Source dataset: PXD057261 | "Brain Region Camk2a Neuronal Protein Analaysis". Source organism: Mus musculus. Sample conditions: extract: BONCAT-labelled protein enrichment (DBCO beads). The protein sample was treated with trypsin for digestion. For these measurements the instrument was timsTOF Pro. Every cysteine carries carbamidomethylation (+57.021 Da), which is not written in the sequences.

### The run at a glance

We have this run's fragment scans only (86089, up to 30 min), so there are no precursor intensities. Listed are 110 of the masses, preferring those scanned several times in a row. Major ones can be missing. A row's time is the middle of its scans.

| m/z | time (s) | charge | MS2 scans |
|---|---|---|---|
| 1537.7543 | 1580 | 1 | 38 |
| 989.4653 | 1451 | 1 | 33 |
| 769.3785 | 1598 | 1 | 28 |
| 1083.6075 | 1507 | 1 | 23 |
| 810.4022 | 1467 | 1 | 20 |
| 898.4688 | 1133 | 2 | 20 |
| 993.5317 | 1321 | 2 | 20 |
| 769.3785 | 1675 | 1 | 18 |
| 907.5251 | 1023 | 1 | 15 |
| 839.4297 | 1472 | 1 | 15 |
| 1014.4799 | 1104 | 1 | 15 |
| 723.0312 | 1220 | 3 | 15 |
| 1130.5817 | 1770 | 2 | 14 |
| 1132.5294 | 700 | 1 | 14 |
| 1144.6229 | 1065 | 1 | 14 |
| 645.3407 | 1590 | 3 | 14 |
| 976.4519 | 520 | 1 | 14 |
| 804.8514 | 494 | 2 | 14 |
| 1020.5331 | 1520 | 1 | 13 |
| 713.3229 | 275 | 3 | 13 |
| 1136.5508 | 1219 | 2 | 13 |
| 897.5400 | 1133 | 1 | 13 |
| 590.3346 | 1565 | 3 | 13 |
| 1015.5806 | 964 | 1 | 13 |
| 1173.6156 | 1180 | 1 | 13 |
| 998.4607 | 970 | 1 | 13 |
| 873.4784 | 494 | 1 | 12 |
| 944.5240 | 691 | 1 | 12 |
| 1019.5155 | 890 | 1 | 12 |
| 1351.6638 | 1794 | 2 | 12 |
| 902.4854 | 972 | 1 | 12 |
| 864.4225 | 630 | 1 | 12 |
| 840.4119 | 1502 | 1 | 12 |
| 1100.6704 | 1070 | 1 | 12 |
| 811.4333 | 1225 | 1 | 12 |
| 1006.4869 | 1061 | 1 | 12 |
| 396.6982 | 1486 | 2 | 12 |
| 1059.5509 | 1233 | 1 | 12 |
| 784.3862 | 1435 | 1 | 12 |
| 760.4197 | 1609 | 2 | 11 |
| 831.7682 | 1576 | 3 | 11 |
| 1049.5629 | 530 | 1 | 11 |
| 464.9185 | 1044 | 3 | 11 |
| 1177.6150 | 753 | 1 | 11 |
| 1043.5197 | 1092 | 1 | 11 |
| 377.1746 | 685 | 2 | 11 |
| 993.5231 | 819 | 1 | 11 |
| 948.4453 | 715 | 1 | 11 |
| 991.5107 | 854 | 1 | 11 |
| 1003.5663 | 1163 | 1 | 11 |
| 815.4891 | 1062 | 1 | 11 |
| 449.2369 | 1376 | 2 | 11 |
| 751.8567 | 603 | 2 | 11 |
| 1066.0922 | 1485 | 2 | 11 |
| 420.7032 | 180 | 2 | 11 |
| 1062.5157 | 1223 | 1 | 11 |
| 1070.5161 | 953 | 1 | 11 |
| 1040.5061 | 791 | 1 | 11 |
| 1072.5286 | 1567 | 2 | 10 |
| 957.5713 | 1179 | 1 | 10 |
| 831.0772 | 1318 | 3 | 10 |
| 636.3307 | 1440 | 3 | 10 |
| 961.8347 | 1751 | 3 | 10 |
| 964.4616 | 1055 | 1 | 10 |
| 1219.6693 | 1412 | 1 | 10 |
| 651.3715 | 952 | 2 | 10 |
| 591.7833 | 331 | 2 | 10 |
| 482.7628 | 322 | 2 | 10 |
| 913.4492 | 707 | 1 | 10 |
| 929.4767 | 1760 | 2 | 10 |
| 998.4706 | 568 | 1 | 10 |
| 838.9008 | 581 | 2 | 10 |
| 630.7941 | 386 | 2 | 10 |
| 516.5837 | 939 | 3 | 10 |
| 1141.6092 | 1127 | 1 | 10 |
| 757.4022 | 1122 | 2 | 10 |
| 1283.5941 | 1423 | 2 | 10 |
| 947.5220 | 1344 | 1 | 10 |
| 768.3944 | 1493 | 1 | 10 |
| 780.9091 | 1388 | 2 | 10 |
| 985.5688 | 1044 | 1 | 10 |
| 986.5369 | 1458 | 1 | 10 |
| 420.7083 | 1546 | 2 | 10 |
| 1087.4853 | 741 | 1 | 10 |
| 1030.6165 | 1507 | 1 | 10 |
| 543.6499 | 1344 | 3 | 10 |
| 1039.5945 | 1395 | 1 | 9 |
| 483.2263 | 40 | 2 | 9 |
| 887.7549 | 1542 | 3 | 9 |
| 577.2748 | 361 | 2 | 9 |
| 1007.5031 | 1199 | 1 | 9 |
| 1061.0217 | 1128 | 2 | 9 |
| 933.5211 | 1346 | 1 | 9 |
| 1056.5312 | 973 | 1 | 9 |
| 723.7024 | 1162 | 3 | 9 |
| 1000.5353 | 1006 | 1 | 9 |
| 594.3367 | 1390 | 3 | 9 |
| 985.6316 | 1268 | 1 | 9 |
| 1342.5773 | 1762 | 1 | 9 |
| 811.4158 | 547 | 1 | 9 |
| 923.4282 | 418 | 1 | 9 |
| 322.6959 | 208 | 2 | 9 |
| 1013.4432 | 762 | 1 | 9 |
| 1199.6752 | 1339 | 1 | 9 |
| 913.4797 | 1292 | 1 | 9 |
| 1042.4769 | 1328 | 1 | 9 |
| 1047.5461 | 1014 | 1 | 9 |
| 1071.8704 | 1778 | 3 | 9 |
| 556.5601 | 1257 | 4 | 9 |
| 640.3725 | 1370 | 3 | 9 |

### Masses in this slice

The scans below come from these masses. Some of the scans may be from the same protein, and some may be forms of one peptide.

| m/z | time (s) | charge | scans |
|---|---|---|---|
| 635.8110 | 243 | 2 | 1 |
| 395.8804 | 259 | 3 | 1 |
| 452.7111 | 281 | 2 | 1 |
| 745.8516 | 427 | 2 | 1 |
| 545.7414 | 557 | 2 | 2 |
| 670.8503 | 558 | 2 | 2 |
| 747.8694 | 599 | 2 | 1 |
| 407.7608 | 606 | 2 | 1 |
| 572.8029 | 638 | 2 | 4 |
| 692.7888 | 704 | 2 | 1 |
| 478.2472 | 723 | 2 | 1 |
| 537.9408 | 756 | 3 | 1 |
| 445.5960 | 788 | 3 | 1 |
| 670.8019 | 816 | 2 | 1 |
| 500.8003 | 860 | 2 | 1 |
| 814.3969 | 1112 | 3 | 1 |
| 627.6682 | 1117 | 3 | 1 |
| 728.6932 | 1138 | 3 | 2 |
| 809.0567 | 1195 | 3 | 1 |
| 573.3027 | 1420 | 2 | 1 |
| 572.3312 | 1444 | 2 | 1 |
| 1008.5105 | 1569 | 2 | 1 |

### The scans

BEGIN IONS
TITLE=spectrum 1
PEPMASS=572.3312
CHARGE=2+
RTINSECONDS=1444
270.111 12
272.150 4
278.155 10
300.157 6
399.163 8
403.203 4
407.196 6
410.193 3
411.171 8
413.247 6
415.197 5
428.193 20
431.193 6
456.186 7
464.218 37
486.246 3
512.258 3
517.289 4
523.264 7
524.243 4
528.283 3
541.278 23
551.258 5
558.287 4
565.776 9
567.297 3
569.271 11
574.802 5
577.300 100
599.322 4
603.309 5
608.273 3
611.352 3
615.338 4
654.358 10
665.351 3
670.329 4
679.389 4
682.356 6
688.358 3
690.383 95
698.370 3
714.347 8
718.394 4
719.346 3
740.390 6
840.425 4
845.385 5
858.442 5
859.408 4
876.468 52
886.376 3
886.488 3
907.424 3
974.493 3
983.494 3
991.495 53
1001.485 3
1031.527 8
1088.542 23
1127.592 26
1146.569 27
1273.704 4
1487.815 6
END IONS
Likeliest peptide: no confident match
Some peaks fit a peptide that may have been co-isolated: GPDWILGEMK/2 at m/z 573.29, with 270.11 b3, 278.16 y2, 407.20 y3, 456.19 b4, 464.22 y4, 569.27 b5, 577.30 y5, 682.36 b6, 690.38 y6, 876.47 y7, 991.50 y8, 1088.54 y9

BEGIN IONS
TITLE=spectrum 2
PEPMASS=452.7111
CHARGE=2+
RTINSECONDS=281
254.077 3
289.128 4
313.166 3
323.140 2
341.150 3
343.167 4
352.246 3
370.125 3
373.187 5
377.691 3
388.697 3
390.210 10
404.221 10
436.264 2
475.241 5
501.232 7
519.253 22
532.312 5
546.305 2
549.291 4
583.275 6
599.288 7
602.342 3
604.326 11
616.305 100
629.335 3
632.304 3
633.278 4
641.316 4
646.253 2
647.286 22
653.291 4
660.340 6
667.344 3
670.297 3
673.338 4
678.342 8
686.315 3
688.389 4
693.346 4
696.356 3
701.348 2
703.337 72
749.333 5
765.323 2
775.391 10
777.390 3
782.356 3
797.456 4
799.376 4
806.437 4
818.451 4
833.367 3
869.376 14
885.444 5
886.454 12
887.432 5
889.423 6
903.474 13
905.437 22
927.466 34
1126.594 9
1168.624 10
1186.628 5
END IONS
Likeliest peptide: SNSPENTR 0.98
Source protein: Phospholipid phosphatase-related protein type 4 (Plppr4, Q7TME0)
Annotated peaks: 343.17 y6-H2O++, 373.19 y3-NH3, 390.21 y3, 501.23 y4-H2O, 519.25 y4, 599.29 y5-NH3, 616.31 y5, 686.32 y6-NH3, 703.34 y6, 799.38 y7-H2O

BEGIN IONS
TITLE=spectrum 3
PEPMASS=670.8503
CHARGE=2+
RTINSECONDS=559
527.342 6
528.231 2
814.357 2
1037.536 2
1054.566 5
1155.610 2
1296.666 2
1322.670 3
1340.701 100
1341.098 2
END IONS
Likeliest peptide: ANTPSVEDPVRR 0.90
Source protein: Phospholipid phosphatase-related protein type 4 (Plppr4, Q7TME0)
Annotated peaks: 527.34 y4, 814.36 b8, 1037.54 y9-NH3, 1054.57 y9, 1155.61 y10

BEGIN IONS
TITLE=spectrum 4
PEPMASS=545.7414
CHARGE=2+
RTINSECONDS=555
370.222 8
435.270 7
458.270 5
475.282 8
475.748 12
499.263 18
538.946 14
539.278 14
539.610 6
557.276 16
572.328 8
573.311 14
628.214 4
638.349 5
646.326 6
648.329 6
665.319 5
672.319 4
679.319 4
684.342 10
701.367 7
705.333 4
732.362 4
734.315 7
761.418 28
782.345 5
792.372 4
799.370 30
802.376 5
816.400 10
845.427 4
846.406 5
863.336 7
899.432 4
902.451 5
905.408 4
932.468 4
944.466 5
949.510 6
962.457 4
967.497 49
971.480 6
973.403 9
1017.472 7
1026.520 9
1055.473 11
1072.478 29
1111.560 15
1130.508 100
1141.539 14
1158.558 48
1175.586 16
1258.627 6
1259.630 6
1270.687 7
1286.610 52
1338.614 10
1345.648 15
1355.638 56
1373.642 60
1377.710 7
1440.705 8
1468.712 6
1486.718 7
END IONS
Likeliest peptide: EDNCHFLR 0.90
Source protein: Rap guanine nucleotide exchange factor 4 (Rapgef4, Q9EQZ6)
Annotated peaks: 435.27 y3, 572.33 y4, 732.36 y5, 846.41 y6

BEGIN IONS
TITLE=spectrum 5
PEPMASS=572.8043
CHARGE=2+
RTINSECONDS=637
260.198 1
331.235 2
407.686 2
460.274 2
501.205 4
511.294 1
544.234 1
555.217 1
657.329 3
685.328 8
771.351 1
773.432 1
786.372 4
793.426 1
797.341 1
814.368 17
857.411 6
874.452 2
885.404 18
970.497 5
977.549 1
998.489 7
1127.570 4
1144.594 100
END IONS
Likeliest peptide: NRDDALEAIK 0.99
Source protein: Synergin gamma (Synrg, Q5SV85)
Annotated peaks: 260.20 y2, 331.24 y3, 407.69 b7++, 460.27 y4, 501.21 b4, 555.22 b5-NH3, 657.33 a6, 685.33 b6, 786.37 a7, 797.34 b7-NH3, 814.37 b7, 857.41 y8-NH3, 874.45 y8, 885.40 b8, 970.50 a9, 998.49 b9, 1144.59 prec

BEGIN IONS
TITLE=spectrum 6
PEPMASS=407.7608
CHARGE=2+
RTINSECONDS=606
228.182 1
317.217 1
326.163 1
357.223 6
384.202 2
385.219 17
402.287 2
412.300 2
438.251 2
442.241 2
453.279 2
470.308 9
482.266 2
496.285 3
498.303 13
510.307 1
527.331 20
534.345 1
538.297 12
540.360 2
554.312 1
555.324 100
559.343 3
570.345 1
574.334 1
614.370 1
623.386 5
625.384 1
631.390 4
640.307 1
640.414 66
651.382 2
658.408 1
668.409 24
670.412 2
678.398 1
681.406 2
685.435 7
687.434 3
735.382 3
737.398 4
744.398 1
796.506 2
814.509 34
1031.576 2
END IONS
Likeliest peptide: RVELGIK 0.99
Source protein: Synergin gamma (Synrg, Q5SV85)
Annotated peaks: 228.18 a2, 317.22 y3, 357.22 a3, 385.22 b3, 470.31 a4, 498.30 b4, 527.33 a5, 538.30 b5-NH3, 555.32 b5, 559.34 y5, 640.41 a6, 651.38 b6-NH3, 658.41 y6, 668.41 b6, 814.51 prec

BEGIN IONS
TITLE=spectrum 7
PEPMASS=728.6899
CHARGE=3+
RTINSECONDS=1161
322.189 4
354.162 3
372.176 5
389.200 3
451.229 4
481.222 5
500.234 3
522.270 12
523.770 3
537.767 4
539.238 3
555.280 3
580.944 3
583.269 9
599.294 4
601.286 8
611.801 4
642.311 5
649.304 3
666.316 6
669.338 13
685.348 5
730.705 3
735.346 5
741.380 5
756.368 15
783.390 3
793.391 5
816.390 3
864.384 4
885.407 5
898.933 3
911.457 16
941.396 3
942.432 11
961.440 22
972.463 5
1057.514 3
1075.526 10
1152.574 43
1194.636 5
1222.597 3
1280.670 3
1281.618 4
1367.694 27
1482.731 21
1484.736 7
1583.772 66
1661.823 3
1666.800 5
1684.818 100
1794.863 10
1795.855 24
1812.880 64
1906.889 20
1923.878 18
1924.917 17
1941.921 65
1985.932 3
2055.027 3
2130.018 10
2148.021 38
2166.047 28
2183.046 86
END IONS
Likeliest peptide: ELEQTTDSKPLGESFAEFR 0.99
Source protein: Synergin gamma (Synrg, Q5SV85)
Annotated peaks: 322.19 y2, 354.16 b3-H2O, 372.18 b3, 451.23 y3, 500.23 b4, 522.27 y4, 583.27 b5-H2O, 601.29 b5, 669.34 y5, 756.37 y6, 783.39 y14-H2O++, 885.41 y7, 942.43 y8, 1152.57 y10, 1280.67 y11, 1281.62 b12-H2O, 1367.69 y12, 1482.73 y13, 1583.77 y14, 1666.80 y15-H2O, 1684.82 y15, 1794.86 y16-H2O, 1795.86 y16-NH3, 1812.88 y16, 1923.88 y17-H2O, 1924.92 y17-NH3, 1941.92 y17, 2055.03 y18

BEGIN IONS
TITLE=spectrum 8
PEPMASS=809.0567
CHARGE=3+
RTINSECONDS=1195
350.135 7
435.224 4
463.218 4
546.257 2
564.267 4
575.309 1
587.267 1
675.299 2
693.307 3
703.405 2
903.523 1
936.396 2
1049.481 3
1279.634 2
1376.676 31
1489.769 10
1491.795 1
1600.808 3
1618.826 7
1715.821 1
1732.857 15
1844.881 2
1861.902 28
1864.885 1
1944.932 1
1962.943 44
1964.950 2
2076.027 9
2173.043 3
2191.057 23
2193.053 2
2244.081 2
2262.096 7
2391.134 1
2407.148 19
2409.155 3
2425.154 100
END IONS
Likeliest peptide: YADLTEDQLPSCESLKDTIAR 0.99
Source protein: Phosphoglycerate mutase 1 (Pgam1, Q9DBJ1)
Annotated peaks: 350.14 b3, 435.22 a4, 463.22 b4, 546.26 b5-H2O, 564.27 b5, 675.30 b6-H2O, 693.31 b6, 703.41 y6, 903.52 y8, 936.40 b8, 1049.48 b9, 1279.63 y11, 1376.68 y12, 1489.77 y13, 1600.81 y14-NH3, 1715.82 y15-NH3, 1732.86 y15, 1844.88 y16-NH3, 1861.90 y16, 1944.93 y17-H2O, 1962.94 y17, 2076.03 y18, 2173.04 y19-H2O, 2191.06 y19, 2244.08 y20-H2O, 2262.10 y20, 2425.15 prec

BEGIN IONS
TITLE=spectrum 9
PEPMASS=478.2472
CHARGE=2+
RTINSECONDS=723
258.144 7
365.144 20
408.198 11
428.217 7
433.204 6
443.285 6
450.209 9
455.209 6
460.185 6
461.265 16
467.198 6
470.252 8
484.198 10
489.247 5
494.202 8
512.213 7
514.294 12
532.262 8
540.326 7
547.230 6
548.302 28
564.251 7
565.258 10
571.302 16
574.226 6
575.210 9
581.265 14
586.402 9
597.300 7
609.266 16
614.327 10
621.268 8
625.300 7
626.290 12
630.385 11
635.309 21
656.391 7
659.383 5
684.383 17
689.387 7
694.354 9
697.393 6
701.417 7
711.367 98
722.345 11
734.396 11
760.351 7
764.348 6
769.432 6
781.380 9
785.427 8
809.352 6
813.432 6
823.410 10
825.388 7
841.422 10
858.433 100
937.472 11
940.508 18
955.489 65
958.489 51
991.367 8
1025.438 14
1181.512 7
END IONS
Likeliest peptide: PFYSNISK 0.99
Source protein: Phosphoglycerate mutase 1 (Pgam1, Q9DBJ1)
Annotated peaks: 365.14 YSN internal, 408.20 b3, 461.27 y4, 512.21 FYSN internal, 548.30 y5, 609.27 b5, 694.35 a6, 711.37 y6, 722.35 b6, 841.42 y7-NH3, 858.43 y7, 955.49 prec

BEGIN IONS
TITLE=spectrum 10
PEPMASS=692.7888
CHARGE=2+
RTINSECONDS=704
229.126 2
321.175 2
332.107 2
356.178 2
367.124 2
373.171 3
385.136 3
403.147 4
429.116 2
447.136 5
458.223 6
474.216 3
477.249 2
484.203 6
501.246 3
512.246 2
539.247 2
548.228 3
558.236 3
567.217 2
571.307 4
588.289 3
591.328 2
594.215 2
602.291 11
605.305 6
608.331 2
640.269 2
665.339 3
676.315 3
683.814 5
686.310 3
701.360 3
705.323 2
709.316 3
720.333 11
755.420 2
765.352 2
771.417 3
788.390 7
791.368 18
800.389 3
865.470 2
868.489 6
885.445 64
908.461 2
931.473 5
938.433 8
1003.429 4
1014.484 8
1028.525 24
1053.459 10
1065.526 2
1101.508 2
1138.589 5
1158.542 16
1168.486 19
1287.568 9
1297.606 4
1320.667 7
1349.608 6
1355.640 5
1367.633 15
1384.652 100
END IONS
Likeliest peptide: SEDDFADFHSSK 0.99
Source protein: Synergin gamma (Synrg, Q5SV85)
Annotated peaks: 321.18 y3, 332.11 b3, 447.14 b4, 567.22 b10-H2O++, 594.22 b5, 605.31 y5, 640.27 y11-H2O++, 720.33 y6, 791.37 y7, 938.43 y8, 1053.46 y9, 1168.49 y10

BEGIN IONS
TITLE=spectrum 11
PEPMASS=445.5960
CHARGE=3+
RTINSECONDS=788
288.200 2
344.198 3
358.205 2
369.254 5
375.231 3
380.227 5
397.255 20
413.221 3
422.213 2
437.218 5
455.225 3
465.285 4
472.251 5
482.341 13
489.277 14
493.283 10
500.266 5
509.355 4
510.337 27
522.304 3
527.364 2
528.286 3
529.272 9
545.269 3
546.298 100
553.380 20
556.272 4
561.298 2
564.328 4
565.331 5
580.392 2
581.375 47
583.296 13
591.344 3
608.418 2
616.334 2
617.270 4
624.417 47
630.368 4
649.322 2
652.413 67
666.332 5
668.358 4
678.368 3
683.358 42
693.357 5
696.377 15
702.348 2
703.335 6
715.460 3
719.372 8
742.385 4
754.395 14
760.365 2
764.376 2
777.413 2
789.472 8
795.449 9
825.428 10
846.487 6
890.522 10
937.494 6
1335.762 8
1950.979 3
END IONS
Likeliest peptide: [Formyl]-RVLIAAHGNSLR 0.85
Source protein: Phosphoglycerate mutase 1 (Pgam1, Q9DBJ1) (or a close relative)
Annotated peaks: 288.20 y2, 358.21 y3-NH3, 375.23 y3, 380.23 b3-NH3, 397.26 b3, 413.22 y8++, 472.25 y4-NH3, 482.34 a4, 489.28 y4, 510.34 b4, 528.29 y5-H2O, 529.27 y5-NH3, 546.30 y5, 553.38 a5, 581.38 b5, 624.42 a6, 652.41 b6, 666.33 y6-NH3, 683.36 y6, 754.40 y7, 789.47 b7, 825.43 y8, 846.49 b8

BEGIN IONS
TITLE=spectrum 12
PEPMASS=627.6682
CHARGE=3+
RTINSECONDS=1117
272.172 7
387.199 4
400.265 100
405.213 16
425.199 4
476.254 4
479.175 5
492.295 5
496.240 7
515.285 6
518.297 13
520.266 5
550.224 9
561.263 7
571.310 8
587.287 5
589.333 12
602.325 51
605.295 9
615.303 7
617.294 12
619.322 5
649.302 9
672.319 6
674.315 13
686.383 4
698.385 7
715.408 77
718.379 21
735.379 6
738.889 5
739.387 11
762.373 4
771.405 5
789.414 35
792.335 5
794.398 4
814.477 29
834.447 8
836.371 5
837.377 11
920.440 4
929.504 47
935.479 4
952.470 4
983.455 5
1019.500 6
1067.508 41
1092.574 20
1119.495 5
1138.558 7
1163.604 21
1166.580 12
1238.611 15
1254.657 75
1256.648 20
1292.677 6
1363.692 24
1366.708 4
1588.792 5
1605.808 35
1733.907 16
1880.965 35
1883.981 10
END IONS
Likeliest peptide: FKEIAEAYDVLSDPRK 0.99
Source protein: DnaJ homolog subfamily B member 1 (Dnajb1, Q9QYJ3)
Annotated peaks: 387.20 b3-H2O, 400.27 y3, 405.21 b3, 479.18 EAYD internal, 518.30 b4, 589.33 b5, 602.33 y5, 698.39 y6-NH3, 715.41 y6, 718.38 b6, 738.89 y13++, 771.41 b7-H2O, 789.41 b7, 794.40 y14-H2O++, 814.48 y7, 929.50 y8, 952.47 b8, 1067.51 b9, 1092.57 y9, 1163.60 y10, 1166.58 b10, 1363.69 y12, 1588.79 y14-NH3, 1605.81 y14, 1733.91 y15, 1880.97 prec

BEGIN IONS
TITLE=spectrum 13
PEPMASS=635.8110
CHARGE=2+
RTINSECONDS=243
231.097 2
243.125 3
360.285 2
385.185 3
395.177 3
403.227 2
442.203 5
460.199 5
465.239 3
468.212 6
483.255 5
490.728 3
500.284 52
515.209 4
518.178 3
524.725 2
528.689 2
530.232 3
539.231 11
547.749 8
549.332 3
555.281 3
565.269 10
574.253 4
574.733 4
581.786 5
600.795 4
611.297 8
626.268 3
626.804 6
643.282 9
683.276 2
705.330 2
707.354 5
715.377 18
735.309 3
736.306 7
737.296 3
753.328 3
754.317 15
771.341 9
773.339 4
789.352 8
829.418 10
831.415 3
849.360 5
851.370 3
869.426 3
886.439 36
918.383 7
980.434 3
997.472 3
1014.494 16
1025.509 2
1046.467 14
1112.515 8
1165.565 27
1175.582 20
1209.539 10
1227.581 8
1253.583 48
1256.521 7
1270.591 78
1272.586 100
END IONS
Likeliest peptide: AANQGNSQPQQK 0.99
Source protein: Rap guanine nucleotide exchange factor 4 (Rapgef4, Q9EQZ6)
Annotated peaks: 385.19 b4, 403.23 y3, 442.20 b5, 483.26 y4-NH3, 500.28 y4, 626.80 prec-H2O++, 643.28 b7, 715.38 y6, 753.33 b8-H2O, 754.32 b8-NH3, 771.34 b8, 829.42 y7, 851.37 b9-NH3, 869.43 y8-NH3, 886.44 y8, 997.47 y9-NH3, 1014.49 y9

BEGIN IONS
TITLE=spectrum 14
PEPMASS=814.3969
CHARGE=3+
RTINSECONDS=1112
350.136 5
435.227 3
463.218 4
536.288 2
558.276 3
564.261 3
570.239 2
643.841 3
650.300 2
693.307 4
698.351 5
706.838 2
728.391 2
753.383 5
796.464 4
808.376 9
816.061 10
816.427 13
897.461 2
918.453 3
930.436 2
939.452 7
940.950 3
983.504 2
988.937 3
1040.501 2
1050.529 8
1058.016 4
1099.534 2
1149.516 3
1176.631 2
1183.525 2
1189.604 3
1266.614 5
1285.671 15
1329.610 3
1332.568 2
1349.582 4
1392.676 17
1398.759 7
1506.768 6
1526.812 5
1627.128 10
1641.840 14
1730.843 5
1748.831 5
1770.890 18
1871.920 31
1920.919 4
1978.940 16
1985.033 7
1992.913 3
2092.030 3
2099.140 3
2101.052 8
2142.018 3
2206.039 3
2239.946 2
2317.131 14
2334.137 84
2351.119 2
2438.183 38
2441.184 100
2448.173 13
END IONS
Likeliest peptide: YADLTEDQLP[Oxidation]SCESLKDTIAR 0.35
Source protein: Phosphoglycerate mutase 1 (Pgam1, Q9DBJ1), if the peptide is right
Annotated peaks: 350.14 b3, 463.22 b4, 564.26 b5, 693.31 b6, 753.38 y13++, 808.38 prec-H2O+++, 930.44 y16-H2O++, 939.45 y16++, 1392.68 y12, 1730.84 y15-H2O, 1748.83 y15, 1978.94 y17, 2092.03 y18

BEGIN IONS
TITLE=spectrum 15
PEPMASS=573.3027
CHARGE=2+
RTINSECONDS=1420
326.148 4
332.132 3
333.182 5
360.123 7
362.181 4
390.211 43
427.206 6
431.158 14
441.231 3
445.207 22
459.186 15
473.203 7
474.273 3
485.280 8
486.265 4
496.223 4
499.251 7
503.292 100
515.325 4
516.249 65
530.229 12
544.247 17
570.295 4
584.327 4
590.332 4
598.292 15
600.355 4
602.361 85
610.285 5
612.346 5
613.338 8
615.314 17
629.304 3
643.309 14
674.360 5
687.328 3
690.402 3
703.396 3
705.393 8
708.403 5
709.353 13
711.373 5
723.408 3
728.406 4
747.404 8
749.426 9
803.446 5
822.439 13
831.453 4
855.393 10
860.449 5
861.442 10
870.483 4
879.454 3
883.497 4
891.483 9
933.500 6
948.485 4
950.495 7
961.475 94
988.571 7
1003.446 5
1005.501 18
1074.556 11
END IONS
Likeliest peptide: ALD[Dehydrated]DFVLGSAR 0.45 or ALDD[Dehydrated]FVLGSAR 0.45
Too few site-determining ions to place the modification firmly.
Source protein: PRA1 family protein 2 (Praf2, Q9JIG8)
Annotated peaks (best match): 333.18 y3, 390.21 y4, 459.19 D[Dehydrated]DFV internal, 473.20 LD[Dehydrated]DF internal, 485.28 y5-H2O, 486.27 y5-NH3, 503.29 y5, 544.25 b5, 602.36 y6, 615.31 a6, 643.31 b6, 749.43 y7, 961.48 y9, 1074.56 y10

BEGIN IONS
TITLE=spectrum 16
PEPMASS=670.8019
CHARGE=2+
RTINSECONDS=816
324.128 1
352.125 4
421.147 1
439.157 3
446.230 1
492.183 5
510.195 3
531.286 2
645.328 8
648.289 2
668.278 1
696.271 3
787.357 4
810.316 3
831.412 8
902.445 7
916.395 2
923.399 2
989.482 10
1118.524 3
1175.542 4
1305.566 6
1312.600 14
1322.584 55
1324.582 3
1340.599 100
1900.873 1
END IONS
Likeliest peptide: [Formyl]-HGESAWNLENR 0.90
Source protein: Phosphoglycerate mutase 1 (Pgam1, Q9DBJ1)
Annotated peaks: 324.13 a3, 352.13 b3, 421.15 b4-H2O, 439.16 b4, 492.18 b5-H2O, 510.20 b5, 531.29 y4, 645.33 y5, 668.28 a6, 696.27 b6, 810.32 b7, 831.41 y6, 902.45 y7, 923.40 b8, 989.48 y8, 1118.52 y9, 1175.54 y10, 1340.60 prec

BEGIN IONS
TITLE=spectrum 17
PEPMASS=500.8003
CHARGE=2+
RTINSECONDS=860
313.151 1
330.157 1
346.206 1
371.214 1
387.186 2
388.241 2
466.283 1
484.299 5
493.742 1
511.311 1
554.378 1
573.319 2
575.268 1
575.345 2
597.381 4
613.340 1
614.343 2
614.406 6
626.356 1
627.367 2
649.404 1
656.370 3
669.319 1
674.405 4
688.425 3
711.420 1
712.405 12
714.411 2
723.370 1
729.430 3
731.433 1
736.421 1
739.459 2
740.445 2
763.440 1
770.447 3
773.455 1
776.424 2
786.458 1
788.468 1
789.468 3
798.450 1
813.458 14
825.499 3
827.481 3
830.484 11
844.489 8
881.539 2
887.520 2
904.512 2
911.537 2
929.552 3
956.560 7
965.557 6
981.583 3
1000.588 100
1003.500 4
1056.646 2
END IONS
Likeliest peptide: AVTDLLGRR 0.99
Source protein: Actin nucleation-promoting factor WASL (Wasl, Q91YD9)
Annotated peaks: 371.21 y3-NH3, 387.19 b4, 388.24 y3, 484.30 y4-NH3, 597.38 y5-NH3, 614.41 y5, 711.42 y6-H2O, 712.41 y6-NH3, 729.43 y6, 813.46 y7-NH3, 830.48 y7, 911.54 y8-H2O, 929.55 y8, 1000.59 prec

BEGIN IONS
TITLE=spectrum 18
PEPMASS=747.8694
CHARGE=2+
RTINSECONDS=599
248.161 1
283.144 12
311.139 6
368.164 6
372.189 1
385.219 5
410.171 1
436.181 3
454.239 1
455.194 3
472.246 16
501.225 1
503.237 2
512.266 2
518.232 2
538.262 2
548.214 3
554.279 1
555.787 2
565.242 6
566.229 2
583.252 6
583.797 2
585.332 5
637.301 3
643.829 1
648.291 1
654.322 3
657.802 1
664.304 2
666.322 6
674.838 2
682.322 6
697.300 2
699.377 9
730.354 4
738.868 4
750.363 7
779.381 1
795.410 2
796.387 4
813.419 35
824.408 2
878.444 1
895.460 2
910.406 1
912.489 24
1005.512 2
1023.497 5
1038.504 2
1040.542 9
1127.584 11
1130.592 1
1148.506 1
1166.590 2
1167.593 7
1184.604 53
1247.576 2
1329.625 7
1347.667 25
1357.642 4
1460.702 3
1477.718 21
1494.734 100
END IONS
Likeliest peptide: FYGSQVNNISHTK 0.99
Source protein: Actin nucleation-promoting factor WASL (Wasl, Q91YD9)
Annotated peaks: 248.16 y2, 283.14 a2, 311.14 b2, 368.16 b3, 372.19 GSQV internal, 385.22 y3, 436.18 YGSQ internal, 454.24 y4-H2O, 455.19 b4, 472.25 y4, 512.27 y9-NH3++, 555.79 y10-NH3++, 565.24 b5-H2O, 566.23 b5-NH3, 583.25 b5, 583.80 y11-H2O++, 585.33 y5, 654.32 a6, 664.30 b6-H2O, 682.32 b6, 699.38 y6, 738.87 prec-H2O++, 795.41 y7-H2O, 796.39 y7-NH3, 813.42 y7, 895.46 y8-NH3, 910.41 b8, 912.49 y8, 1023.50 b9, 1040.54 y9, 1127.58 y10, 1166.59 y11-H2O, 1167.59 y11-NH3, 1184.60 y11, 1247.58 b11, 1347.67 y12, 1494.73 prec

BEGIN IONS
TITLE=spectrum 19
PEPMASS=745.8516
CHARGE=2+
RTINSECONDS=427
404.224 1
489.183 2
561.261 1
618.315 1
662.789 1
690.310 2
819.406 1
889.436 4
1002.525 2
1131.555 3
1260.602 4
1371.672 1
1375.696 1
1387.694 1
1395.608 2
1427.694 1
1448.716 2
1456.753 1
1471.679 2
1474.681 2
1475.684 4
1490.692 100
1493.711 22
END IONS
Likeliest peptide: TEEELAKEEQER 0.90
Source protein: Nucleolar protein 14 (Nop14, Q8R3N1)
Annotated peaks: 489.18 b4, 561.26 y4, 690.31 y5, 889.44 y7, 1002.53 y8, 1131.56 y9, 1260.60 y10, 1490.69 prec

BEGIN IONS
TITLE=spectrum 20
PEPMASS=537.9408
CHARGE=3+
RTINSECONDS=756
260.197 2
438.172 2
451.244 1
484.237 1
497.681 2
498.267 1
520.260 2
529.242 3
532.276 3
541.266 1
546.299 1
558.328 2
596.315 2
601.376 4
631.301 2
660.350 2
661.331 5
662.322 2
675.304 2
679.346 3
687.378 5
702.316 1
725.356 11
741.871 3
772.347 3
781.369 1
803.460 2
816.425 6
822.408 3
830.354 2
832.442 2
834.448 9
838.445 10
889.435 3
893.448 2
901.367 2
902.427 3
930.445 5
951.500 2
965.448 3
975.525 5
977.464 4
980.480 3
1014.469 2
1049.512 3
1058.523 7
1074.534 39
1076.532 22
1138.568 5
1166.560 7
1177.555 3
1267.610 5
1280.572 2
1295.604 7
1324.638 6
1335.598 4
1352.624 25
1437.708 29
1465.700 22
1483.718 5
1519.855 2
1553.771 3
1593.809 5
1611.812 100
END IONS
Likeliest peptide: REIFDRYGEEGLK 0.95
Source protein: DnaJ homolog subfamily B member 1 (Dnajb1, Q9QYJ3)
Annotated peaks: 260.20 y2, 546.30 b4, 661.33 b5, 1138.57 a9, 1166.56 b9, 1267.61 a10, 1295.60 b10, 1324.64 a11, 1335.60 b11-NH3, 1352.62 b11, 1437.71 y12-H2O, 1465.70 b12, 1611.81 prec

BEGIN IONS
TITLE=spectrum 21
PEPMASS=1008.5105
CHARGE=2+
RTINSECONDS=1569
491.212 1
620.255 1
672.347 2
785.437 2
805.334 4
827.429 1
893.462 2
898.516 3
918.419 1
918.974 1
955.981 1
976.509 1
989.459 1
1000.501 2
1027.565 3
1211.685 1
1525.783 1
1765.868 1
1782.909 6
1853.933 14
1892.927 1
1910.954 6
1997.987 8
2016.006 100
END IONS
Likeliest peptide: RTPM[Oxidation]GLLLEALGQEQEAGS 0.99
Source protein: PRA1 family protein 2 (Praf2, Q9JIG8)
Annotated peaks: 491.21 y5, 620.26 y6, 672.35 b6, 785.44 b7, 805.33 y8, 827.43 b15++, 898.52 b8, 918.42 y9, 918.97 b17-NH3++, 955.98 b18++, 976.51 prec-CH4SO++, 989.46 y10, 1027.57 b9, 1211.69 b11, 1525.78 b14, 1765.87 b16-NH3, 1782.91 b16, 1853.93 b17, 1892.93 b18-H2O, 1910.95 b18, 2016.01 prec

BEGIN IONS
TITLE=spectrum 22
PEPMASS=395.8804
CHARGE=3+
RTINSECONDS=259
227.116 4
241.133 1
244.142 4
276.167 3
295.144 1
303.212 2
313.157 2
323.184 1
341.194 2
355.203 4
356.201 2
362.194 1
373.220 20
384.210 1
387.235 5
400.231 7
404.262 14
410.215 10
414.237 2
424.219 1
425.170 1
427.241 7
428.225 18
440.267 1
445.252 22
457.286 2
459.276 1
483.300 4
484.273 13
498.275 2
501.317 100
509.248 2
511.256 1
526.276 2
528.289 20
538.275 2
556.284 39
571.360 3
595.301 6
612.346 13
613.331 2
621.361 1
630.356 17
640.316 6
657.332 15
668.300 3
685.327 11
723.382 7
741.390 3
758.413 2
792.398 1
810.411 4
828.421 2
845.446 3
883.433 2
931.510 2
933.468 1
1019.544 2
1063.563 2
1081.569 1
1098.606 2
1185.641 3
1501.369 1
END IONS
Likeliest peptide: SRPSQEPTRK 0.99
Source protein: DnaJ homolog subfamily B member 1 (Dnajb1, Q9QYJ3)
Annotated peaks: 227.12 b2-NH3, 244.14 b2, 303.21 y2, 323.18 b3-H2O, 341.19 b3, 387.24 y3-NH3, 400.23 a4, 404.26 y3, 410.22 b4-H2O, 428.23 b4, 483.30 y4-H2O, 501.32 y4, 511.26 b9-H2O++, 528.29 a5, 538.28 b5-H2O, 556.28 b5, 612.35 y5-H2O, 613.33 y5-NH3, 630.36 y5, 657.33 a6, 668.30 b6-NH3, 685.33 b6, 741.39 y6-NH3, 758.41 y6, 828.42 y7-NH3, 845.45 y7, 883.43 b8, 1081.57 y9-NH3, 1098.61 y9, 1185.64 prec

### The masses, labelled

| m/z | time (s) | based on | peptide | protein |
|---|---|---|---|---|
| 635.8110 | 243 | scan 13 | AANQGNSQPQQK | Rapgef4 |
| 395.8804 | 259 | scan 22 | SRPSQEPTRK | Dnajb1 |
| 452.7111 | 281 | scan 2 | SNSPENTR | Plppr4 |
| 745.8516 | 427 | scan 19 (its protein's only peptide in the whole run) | TEEELAKEEQER | Nop14 (rests on one peptide) |
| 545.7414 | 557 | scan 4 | EDNCHFLR | Rapgef4 |
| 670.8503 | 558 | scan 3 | ANTPSVEDPVRR | Plppr4 |
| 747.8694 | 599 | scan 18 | FYGSQVNNISHTK | Wasl |
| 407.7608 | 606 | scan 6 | RVELGIK | Synrg |
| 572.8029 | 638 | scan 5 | NRDDALEAIK | Synrg |
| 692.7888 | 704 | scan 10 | SEDDFADFHSSK | Synrg |
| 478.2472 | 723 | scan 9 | PFYSNISK | Pgam1 |
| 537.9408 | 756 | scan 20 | REIFDRYGEEGLK | Dnajb1 |
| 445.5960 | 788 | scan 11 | [Formyl]-RVLIAAHGNSLR | Pgam1 (or a close relative) |
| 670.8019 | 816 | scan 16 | [Formyl]-HGESAWNLENR | Pgam1 |
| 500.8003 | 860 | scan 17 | AVTDLLGRR | Wasl |
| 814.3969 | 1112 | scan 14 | YADLTEDQLP[Oxidation]SCESLKDTIAR (only a guess) | Pgam1, if the peptide is right |
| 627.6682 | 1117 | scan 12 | FKEIAEAYDVLSDPRK | Dnajb1 |
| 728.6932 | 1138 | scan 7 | ELEQTTDSKPLGESFAEFR | Synrg |
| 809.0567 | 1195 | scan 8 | YADLTEDQLPSCESLKDTIAR | Pgam1 |
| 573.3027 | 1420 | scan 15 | ALD[Dehydrated]DFVLGSAR (site uncertain) | Praf2 |
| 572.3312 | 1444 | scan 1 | no label | - |
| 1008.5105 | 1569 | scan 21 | RTPM[Oxidation]GLLLEALGQEQEAGS | Praf2 |

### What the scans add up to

- Scans 2 and 3: 2 peptides of Phospholipid phosphatase-related protein type 4 (Plppr4, Q7TME0). These scans cover residues 421-432 and 744-751 of its 766 residues.
- Scans 4 and 13: 2 peptides of Rap guanine nucleotide exchange factor 4 (Rapgef4, Q9EQZ6). These scans cover residues 440-447 and 486-497 of its 1011 residues.
- Scans 5, 6, 7 and 10: 4 peptides of Synergin gamma (Synrg, Q5SV85). These scans cover residues 162-171, 540-558, 764-775 and 1175-1181 of its 1306 residues.
- Scans 8, 9, 11 and 16: 4 peptides of Phosphoglycerate mutase 1 (Pgam1, Q9DBJ1). These scans cover residues 11-21, 131-138, 142-162 and 180-191 of its 254 residues. 1 of the peptides could also come from a close relative. Scan 14 may belong here too.
- Scans 12, 20 and 22: 3 peptides of DnaJ homolog subfamily B member 1 (Dnajb1, Q9QYJ3). These scans cover residues 45-73 and 149-158 of its 340 residues.
- Scans 15 and 21: 2 peptides of PRA1 family protein 2 (Praf2, Q9JIG8). These scans cover residues 11-21 and 160-178 of its 178 residues.
- Scans 17 and 18: 2 peptides of Actin nucleation-promoting factor WASL (Wasl, Q91YD9). These scans cover residues 130-138 and 171-183 of its 501 residues.